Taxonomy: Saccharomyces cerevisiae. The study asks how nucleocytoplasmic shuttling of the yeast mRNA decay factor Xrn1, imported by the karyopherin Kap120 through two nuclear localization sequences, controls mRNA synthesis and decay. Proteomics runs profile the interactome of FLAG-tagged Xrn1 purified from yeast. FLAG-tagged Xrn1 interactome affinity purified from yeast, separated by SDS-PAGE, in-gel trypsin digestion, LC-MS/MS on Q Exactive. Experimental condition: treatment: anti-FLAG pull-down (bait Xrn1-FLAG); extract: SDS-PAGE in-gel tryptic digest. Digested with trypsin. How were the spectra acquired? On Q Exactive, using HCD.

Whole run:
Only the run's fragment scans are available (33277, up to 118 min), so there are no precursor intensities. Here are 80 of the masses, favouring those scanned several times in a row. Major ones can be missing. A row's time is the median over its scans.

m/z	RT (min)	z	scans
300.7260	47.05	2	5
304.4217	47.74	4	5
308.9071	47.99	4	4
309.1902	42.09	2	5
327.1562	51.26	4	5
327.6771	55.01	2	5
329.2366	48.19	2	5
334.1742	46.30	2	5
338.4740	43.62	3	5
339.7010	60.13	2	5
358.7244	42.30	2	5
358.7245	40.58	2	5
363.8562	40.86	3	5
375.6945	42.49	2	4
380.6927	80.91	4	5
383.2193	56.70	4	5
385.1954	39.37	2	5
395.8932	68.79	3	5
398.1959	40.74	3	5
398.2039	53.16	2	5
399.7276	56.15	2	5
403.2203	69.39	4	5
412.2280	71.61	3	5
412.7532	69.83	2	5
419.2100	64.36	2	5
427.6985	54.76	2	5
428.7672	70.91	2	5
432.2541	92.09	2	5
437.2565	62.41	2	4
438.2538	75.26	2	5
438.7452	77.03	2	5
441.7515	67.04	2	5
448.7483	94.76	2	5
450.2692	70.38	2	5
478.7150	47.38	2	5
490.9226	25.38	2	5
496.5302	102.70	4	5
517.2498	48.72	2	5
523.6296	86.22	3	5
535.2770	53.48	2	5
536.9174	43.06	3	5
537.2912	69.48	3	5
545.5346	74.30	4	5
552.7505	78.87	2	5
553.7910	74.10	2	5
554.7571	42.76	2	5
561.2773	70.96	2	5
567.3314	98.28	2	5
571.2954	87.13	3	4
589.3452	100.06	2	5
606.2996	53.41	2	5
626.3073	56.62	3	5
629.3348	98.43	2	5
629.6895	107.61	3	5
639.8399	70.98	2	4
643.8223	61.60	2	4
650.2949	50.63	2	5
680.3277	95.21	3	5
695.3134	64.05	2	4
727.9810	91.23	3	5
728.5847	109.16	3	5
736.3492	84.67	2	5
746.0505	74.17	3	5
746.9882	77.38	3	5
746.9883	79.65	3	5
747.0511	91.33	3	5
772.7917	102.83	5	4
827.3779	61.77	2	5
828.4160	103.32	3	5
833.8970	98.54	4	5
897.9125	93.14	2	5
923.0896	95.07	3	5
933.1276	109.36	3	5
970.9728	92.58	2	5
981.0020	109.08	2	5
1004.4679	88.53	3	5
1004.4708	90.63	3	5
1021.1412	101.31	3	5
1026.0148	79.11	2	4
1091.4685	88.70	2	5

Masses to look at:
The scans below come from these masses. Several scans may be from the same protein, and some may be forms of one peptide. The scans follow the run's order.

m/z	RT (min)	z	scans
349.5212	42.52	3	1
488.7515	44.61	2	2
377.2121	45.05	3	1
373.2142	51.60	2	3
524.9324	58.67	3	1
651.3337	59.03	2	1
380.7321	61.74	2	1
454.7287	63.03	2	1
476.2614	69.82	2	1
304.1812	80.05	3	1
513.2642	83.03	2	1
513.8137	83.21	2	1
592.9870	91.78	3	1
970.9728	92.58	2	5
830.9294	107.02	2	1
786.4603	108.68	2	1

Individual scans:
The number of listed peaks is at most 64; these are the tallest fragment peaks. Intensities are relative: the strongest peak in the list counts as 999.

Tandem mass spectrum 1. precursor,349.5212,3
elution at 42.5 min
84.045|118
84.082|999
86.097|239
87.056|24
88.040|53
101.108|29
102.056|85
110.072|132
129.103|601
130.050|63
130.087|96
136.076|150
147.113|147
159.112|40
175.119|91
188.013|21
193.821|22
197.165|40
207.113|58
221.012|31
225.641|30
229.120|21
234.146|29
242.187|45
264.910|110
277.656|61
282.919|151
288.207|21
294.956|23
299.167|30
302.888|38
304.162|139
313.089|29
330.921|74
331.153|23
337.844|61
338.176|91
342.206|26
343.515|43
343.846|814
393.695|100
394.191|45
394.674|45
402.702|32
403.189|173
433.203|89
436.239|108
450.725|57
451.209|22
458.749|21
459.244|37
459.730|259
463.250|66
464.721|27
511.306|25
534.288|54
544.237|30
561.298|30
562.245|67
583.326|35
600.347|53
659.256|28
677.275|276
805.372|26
Likeliest peptide: KLKDEEER
Assignment confidence: 99%
Next best: none close
From: Nonsense-mediated mRNA decay protein 2 (NMD2, P38798)
Annotated peaks:
  84.045 imm(E-18)
  84.082 imm(K-17)
  86.097 imm(L/I)
  88.040 imm(D)
  101.108 a1
  102.056 imm(E)
  175.119 y1
  242.187 b2
  299.167 b5-17^2
  304.162 y2
  343.515 prec-18^3
  343.846 prec-17^3
  394.674 y6-17^2
  403.189 y6^2
  433.203 y3
  450.725 y7-18^2
  459.730 y7^2
  544.237 y4-18
  562.245 y4
  677.275 y5
  805.372 y6

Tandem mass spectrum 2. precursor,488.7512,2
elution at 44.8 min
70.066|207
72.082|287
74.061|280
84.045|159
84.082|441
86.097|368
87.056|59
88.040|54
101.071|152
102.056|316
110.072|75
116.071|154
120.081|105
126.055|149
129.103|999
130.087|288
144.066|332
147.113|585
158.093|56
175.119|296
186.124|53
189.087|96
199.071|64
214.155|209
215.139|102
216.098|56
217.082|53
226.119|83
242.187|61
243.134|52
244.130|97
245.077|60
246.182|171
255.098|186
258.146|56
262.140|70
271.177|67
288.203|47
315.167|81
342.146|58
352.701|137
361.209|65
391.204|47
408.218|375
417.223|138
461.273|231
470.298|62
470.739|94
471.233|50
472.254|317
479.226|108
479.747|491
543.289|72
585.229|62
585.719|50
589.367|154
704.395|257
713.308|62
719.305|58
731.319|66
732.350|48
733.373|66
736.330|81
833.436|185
Likeliest peptide: (+42.01)-TEDKSQVK
Assignment confidence: 99%
Next best: none close
From: Ribosome biogenesis protein YTM1 (YTM1, Q12024)
Annotated peaks:
  72.082 imm(V)
  74.061 imm(T)
  84.045 imm(E-18)
  84.082 imm(K-17)
  88.040 imm(D)
  101.071 imm(Q)
  102.056 imm(E)
  116.071 a1
  129.103 y1-18
  130.087 y1-17
  144.066 b1
  147.113 y1
  246.182 y2
  255.098 b2-18
  315.167 int(SQV)
  352.701 y6^2
  408.218 y7-18^2
  417.223 y7^2
  461.273 y4
  479.747 prec-18^2
  589.367 y5
  704.395 y6
  713.308 b6-18
  731.319 b6
  833.436 y7

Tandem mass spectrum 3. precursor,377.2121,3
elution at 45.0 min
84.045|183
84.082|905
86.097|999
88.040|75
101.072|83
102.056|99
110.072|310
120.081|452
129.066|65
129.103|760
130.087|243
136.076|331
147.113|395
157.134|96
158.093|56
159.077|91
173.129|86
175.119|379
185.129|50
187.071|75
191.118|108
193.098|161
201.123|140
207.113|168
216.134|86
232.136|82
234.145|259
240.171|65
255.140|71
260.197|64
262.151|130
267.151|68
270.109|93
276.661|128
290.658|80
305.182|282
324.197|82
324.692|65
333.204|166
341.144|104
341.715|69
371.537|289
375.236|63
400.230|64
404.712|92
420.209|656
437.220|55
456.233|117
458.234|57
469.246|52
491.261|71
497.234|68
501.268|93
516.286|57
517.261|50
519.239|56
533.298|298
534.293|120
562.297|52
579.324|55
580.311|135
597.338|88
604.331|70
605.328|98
Likeliest peptide: KKPGDALDASK
Assignment confidence: 99%
Next best: none close
From: 20S-pre-rRNA D-site endonuclease NOB1 (NOB1, Q08444)
Annotated peaks:
  84.082 imm(K-17)
  86.097 imm(L/I)
  88.040 imm(D)
  129.103 b2^2
  130.087 y1-17
  147.113 y1
  157.134 int(AL-28)
  159.077 int(AS)
  185.129 int(AL)
  187.071 int(DA)
  216.134 y2-18
  234.145 y2
  240.171 b2-17
  255.140 b5-17^2
  267.151 y5^2
  270.109 int(PGD)
  290.658 b6-17^2
  305.182 y3
  341.144 int(PGDA)
  371.537 prec-17^3
  404.712 b8-17^2
  420.209 y4
  437.220 y9^2
  501.268 y10^2
  533.298 y5
  579.324 b6-18
  580.311 b6-17
  597.338 b6
  604.331 y6

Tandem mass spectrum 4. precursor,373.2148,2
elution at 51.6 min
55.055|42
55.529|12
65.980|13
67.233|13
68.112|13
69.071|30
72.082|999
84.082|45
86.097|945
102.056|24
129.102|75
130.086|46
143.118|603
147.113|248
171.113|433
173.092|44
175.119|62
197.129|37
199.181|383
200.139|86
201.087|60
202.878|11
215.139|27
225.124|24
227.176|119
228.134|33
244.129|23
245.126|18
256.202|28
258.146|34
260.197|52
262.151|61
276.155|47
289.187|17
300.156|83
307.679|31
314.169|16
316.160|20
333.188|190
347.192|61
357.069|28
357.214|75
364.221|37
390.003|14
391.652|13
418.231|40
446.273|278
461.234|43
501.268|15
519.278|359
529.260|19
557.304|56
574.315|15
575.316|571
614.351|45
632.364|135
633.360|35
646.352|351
Likeliest peptide: VAELASR
Assignment confidence: 99%
Next best: none close
From: Plasma membrane ATPase 1 (PMA1, P05030) (or a close relative)
Annotated peaks:
  72.082 imm(V)
  86.097 imm(L/I)
  102.056 imm(E)
  143.118 a2
  171.113 b2
  173.092 int(AE-28)
  175.119 y1
  201.087 int(AE)
  245.126 y2-17
  262.151 y2
  300.156 b3
  314.169 int(AEL)
  316.160 y3-17
  333.188 y3
  446.273 y4
  557.304 y5-18
  575.316 y5
  646.352 y6

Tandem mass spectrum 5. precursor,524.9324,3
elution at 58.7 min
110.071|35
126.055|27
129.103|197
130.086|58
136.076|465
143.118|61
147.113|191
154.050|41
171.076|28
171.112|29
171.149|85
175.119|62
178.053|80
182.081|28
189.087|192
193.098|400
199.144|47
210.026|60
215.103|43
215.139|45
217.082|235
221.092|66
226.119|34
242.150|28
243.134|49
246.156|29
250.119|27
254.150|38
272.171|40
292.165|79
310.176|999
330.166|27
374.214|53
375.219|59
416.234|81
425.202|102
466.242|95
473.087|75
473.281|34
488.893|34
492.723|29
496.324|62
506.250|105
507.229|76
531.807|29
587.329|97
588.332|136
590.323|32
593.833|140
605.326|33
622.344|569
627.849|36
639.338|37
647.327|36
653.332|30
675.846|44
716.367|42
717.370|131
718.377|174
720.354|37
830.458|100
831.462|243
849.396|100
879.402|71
Likeliest peptide: not identified

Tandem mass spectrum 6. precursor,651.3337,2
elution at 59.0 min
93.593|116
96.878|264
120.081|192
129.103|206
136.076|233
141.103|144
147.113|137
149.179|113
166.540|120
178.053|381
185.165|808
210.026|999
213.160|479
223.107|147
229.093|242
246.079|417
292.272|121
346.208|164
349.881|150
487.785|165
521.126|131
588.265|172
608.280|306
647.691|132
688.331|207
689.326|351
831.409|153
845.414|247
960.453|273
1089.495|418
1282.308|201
Likeliest peptide: VLEEQEEVAQK
Assignment confidence: 99%
Next best: none close
From: Metallothionein expression activator (ACE2, P21192)
Annotated peaks:
  129.103 y1-18
  147.113 y1
  185.165 a2
  213.160 b2
  346.208 y3
  831.409 y7
  960.453 y8
  1089.495 y9

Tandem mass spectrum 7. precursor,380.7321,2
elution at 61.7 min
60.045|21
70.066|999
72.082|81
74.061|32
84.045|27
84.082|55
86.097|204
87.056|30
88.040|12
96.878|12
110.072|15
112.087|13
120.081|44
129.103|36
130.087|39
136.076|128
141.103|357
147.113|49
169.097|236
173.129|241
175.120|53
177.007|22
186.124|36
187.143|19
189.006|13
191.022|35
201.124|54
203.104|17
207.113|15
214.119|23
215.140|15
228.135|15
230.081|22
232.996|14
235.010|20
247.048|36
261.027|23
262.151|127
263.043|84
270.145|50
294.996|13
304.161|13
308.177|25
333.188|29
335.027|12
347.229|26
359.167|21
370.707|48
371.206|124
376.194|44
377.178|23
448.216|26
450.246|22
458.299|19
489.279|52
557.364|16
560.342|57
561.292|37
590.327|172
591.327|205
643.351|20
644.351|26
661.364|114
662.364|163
Likeliest peptide: SLNVTVK
Assignment confidence: 70%
Next best: none close
From: Nonsense-mediated mRNA decay protein 2 (NMD2, P38798), if the peptide is right
Annotated peaks:
  60.045 a1
  72.082 imm(V)
  74.061 imm(T)
  84.082 imm(K-17)
  86.097 imm(L/I)
  87.056 imm(N)
  129.103 y1-18
  130.087 y1-17
  147.113 y1
  173.129 a2
  201.124 b2
  215.140 y4-17^2
  347.229 y3
  560.342 y5

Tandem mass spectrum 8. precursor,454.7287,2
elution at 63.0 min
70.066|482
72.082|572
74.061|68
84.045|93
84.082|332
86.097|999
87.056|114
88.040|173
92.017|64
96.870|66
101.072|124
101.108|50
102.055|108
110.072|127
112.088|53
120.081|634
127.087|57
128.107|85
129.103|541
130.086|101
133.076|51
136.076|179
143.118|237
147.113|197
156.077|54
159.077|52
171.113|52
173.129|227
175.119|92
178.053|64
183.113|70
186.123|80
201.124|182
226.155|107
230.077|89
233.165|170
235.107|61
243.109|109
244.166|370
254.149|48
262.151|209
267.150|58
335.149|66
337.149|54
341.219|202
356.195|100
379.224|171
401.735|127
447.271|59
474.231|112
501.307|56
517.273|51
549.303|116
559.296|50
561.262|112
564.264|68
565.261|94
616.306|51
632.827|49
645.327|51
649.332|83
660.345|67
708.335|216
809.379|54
Likeliest peptide: VTFSPDSR
Assignment confidence: 99%
Next best: none close
From: Putative guanine nucleotide-exchange factor SED4 (SED4, P25365)
Annotated peaks:
  70.066 imm(P)
  72.082 imm(V)
  74.061 imm(T)
  88.040 imm(D)
  112.088 imm(R-17)
  120.081 imm(F)
  173.129 a2
  175.119 y1
  183.113 b2-18
  201.124 b2
  262.151 y2
  474.231 y4
  561.262 y5
  708.335 y6
  809.379 y7

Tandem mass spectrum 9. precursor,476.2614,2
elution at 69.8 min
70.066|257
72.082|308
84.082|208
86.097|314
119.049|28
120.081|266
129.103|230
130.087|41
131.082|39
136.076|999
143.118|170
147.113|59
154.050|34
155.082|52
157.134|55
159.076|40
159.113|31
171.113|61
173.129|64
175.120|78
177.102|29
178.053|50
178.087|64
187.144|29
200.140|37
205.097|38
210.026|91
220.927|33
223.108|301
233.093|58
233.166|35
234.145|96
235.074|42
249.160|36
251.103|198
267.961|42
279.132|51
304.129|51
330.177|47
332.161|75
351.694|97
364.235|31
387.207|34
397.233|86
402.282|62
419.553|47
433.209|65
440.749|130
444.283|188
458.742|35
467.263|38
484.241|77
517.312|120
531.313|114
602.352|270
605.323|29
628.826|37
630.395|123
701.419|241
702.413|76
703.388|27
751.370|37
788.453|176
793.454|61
Likeliest peptide: YSVASPLSK
Assignment confidence: 99%
Next best: none close
From: 20S-pre-rRNA D-site endonuclease NOB1 (NOB1, Q08444)
Annotated peaks:
  70.066 imm(P)
  72.082 imm(V)
  84.082 imm(K-17)
  86.097 imm(L/I)
  129.103 y1-18
  130.087 y1-17
  131.082 int(AS-28)
  136.076 imm(Y)
  143.118 int(VA-28)
  147.113 y1
  159.076 int(AS)
  171.113 int(VA)
  223.108 a2
  233.093 b2-18
  234.145 y2
  251.103 b2
  332.161 b3-18
  444.283 y4
  531.313 y5
  602.352 y6
  701.419 y7
  788.453 y8

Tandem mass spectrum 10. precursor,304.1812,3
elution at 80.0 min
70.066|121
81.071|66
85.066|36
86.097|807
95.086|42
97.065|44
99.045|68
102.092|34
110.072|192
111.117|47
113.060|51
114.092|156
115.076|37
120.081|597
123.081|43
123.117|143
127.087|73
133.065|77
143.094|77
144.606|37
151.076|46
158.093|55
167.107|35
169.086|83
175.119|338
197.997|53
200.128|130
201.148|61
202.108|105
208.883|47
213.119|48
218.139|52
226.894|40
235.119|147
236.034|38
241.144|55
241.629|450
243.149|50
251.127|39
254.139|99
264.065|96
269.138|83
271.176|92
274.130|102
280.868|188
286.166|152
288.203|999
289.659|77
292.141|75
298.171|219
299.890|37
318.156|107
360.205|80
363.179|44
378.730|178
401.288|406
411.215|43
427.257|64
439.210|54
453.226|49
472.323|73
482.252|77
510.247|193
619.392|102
Likeliest peptide: RTHDLIR
Assignment confidence: 45%
Next best: none close
From: rRNA methyltransferase 2, mitochondrial (MRM2, P53123), if the peptide is right
Annotated peaks:
  86.097 imm(L/I)
  110.072 imm(H)
  144.606 y2^2
  158.093 y1-17
  175.119 y1
  201.148 y3^2
  271.176 y2-17
  288.203 y2
  401.288 y3
  482.252 a4
  510.247 b4

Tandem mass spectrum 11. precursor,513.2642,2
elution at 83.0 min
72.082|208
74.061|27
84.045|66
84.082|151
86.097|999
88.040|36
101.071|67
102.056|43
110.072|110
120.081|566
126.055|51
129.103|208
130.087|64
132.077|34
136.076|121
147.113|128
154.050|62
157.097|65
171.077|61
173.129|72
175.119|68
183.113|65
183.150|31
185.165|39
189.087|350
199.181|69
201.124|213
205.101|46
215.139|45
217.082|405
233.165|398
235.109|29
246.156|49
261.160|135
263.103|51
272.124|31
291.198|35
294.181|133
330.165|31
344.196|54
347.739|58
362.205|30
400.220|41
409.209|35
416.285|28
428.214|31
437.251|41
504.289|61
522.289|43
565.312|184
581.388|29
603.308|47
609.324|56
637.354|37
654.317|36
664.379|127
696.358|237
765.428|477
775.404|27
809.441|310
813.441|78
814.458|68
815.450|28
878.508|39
Likeliest peptide: SELSSLDFK
Assignment confidence: 99%
Next best: none close
From: Nonsense-mediated mRNA decay protein 2 (NMD2, P38798)
Annotated peaks:
  84.045 imm(E-18)
  84.082 imm(K-17)
  86.097 imm(L/I)
  88.040 imm(D)
  102.056 imm(E)
  120.081 imm(F)
  129.103 y1-18
  130.087 y1-17
  147.113 y1
  173.129 int(LS-28)
  183.113 int(LS-18)
  189.087 a2
  201.124 int(LS)
  217.082 b2
  235.109 int(DF-28)
  263.103 int(DF)
  294.181 y2
  330.165 b3
  409.209 y3
  522.289 y4
  609.324 y5
  696.358 y6
  809.441 y7

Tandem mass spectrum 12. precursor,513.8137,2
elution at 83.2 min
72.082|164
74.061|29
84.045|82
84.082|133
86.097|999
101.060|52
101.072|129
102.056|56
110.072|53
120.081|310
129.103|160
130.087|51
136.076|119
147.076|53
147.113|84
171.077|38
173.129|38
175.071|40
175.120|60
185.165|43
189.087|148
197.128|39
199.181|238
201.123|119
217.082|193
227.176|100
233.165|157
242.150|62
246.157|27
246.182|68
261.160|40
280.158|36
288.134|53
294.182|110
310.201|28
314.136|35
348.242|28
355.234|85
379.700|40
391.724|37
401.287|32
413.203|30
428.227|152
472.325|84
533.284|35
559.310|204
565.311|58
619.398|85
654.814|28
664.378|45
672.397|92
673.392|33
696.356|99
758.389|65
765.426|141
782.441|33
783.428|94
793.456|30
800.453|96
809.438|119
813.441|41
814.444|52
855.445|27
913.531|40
Likeliest peptide: ILQLPTDVK
Assignment confidence: 99%
Next best: none close
From: Nonsense-mediated mRNA decay protein 2 (NMD2, P38798)
Annotated peaks:
  72.082 imm(V)
  74.061 imm(T)
  84.045 imm(Q-17)
  84.082 imm(K-17)
  86.097 imm(L/I)
  101.072 imm(Q)
  129.103 y1-18
  130.087 y1-17
  147.113 y1
  199.181 a2
  227.176 b2
  246.182 y2
  280.158 y5^2
  314.136 int(PTD)
  355.234 b3
  391.724 y7-18^2
  413.203 int(PTDV)
  559.310 y5
  672.397 y6
  782.441 y7-18
  783.428 y7-17
  800.453 y7
  913.531 y8

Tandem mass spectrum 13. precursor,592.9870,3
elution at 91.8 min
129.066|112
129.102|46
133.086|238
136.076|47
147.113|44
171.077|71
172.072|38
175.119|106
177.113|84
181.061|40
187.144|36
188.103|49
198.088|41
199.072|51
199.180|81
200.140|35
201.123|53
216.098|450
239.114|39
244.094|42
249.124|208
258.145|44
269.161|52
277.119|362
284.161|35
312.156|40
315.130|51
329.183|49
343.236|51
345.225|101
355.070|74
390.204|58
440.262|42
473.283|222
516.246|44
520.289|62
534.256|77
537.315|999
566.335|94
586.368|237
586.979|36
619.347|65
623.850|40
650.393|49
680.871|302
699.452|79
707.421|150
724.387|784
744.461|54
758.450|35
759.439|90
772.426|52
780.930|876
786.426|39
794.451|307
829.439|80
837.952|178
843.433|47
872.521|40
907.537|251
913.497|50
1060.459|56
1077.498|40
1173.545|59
Likeliest peptide: unassigned

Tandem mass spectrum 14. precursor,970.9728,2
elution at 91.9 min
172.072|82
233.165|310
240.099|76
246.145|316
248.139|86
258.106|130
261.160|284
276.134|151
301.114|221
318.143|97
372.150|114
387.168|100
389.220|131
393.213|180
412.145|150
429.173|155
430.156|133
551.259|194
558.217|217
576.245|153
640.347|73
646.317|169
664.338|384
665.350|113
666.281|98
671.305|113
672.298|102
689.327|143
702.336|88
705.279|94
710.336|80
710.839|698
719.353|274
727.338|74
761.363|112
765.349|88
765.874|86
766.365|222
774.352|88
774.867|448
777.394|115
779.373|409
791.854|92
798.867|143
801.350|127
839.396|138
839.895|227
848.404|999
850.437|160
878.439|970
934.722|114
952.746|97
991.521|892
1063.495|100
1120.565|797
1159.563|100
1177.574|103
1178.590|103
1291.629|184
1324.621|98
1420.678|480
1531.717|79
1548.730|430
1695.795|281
Likeliest peptide: no reliable match

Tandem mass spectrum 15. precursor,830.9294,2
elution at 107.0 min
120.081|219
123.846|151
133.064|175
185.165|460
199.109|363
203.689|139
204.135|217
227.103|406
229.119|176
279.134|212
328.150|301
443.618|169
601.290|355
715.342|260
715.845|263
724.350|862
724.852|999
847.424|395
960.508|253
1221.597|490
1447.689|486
Likeliest peptide: VLPETC(+57.02)LFVSYFGK via the M+1 peak
Assignment confidence: 90%
Next best: none close
From: Nucleoporin NUP188 (NUP188, P52593)
Annotated peaks:
  120.081 imm(F)
  185.165 a2
  199.109 int(PE-28)
  204.135 y2
  227.103 int(PE)
  328.150 int(PET)
  601.290 y5
  715.342 y12-18^2
  715.845 y12-17^2
  724.350 y12^2
  724.852 y12^2 iso1
  847.424 y7
  960.508 y8
  1221.597 y10
  1447.689 y12

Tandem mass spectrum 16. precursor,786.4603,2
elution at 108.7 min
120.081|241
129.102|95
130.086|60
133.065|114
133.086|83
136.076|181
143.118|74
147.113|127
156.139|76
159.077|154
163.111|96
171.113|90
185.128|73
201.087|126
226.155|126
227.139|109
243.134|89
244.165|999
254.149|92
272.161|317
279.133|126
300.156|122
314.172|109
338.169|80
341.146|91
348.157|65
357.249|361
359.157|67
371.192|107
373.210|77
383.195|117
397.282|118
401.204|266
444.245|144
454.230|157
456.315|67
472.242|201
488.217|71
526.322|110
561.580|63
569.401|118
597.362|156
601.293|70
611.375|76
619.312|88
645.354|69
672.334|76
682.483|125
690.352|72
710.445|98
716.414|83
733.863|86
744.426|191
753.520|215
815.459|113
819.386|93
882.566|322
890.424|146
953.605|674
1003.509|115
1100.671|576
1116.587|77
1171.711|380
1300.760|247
Likeliest peptide: TGIEAFAEALLVIPK
Assignment confidence: 99%
Next best: none close
From: T-complex protein 1 subunit zeta (CCT6, P39079)
Annotated peaks:
  120.081 imm(F)
  129.102 y1-18
  130.086 y1-17
  143.118 int(GI-28)
  147.113 y1
  159.077 b2
  171.113 int(GI)
  185.128 int(AL)
  201.087 int(EA)
  226.155 y2-18
  227.139 y2-17
  243.134 int(IE)
  244.165 y2
  254.149 b3-18
  272.161 b3
  300.156 int(GIE)
  314.172 int(IEA)
  348.157 int(EAF)
  357.249 y3
  371.192 int(GIEA)
  373.210 a4
  383.195 b4-18
  397.282 int(ALLV)
  401.204 b4
  444.245 a5
  454.230 b5-18
  456.315 y4
  472.242 b5
  569.401 y5
  601.293 b6-18
  619.312 b6
  672.334 b7-18
  682.483 y6
  690.352 b7
  753.520 y7
  819.386 b8
  882.566 y8
  890.424 b9
  953.605 y9
  1003.509 b10
  1100.671 y10
  1116.587 b11
  1171.711 y11
  1300.760 y12

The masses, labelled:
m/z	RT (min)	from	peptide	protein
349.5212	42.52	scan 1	KLKDEEER	NMD2
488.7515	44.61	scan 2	(+42.01)-TEDKSQVK	YTM1
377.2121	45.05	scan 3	KKPGDALDASK	NOB1
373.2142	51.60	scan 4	VAELASR	PMA1 (or a close relative)
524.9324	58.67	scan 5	unknown	-
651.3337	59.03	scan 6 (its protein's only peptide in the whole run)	VLEEQEEVAQK	ACE2 (rests on one peptide)
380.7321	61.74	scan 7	SLNVTVK (uncertain)	NMD2, if the peptide is right
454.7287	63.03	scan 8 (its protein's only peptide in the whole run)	VTFSPDSR	SED4 (rests on one peptide)
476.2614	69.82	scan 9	YSVASPLSK	NOB1
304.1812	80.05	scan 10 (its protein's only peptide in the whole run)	RTHDLIR (only a guess)	MRM2, if the peptide is right (rests on one peptide)
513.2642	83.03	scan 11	SELSSLDFK	NMD2
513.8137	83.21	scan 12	ILQLPTDVK	NMD2
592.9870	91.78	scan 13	unknown	-
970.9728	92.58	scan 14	unknown	-
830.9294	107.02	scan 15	VLPETC(+57.02)LFVSYFGK via the M+1 peak	NUP188
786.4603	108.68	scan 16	TGIEAFAEALLVIPK	CCT6

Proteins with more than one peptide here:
- Scans 1, 11 and 12: 3 peptides of Nonsense-mediated mRNA decay protein 2 (NMD2, P38798). These scans cover residues 586-594, 961-968 and 1052-1060 of its 1089 residues. Scan 7 may belong here too.
- Scans 3 and 9: 2 peptides of 20S-pre-rRNA D-site endonuclease NOB1 (NOB1, Q08444). These scans cover residues 115-125 and 363-371 of its 459 residues.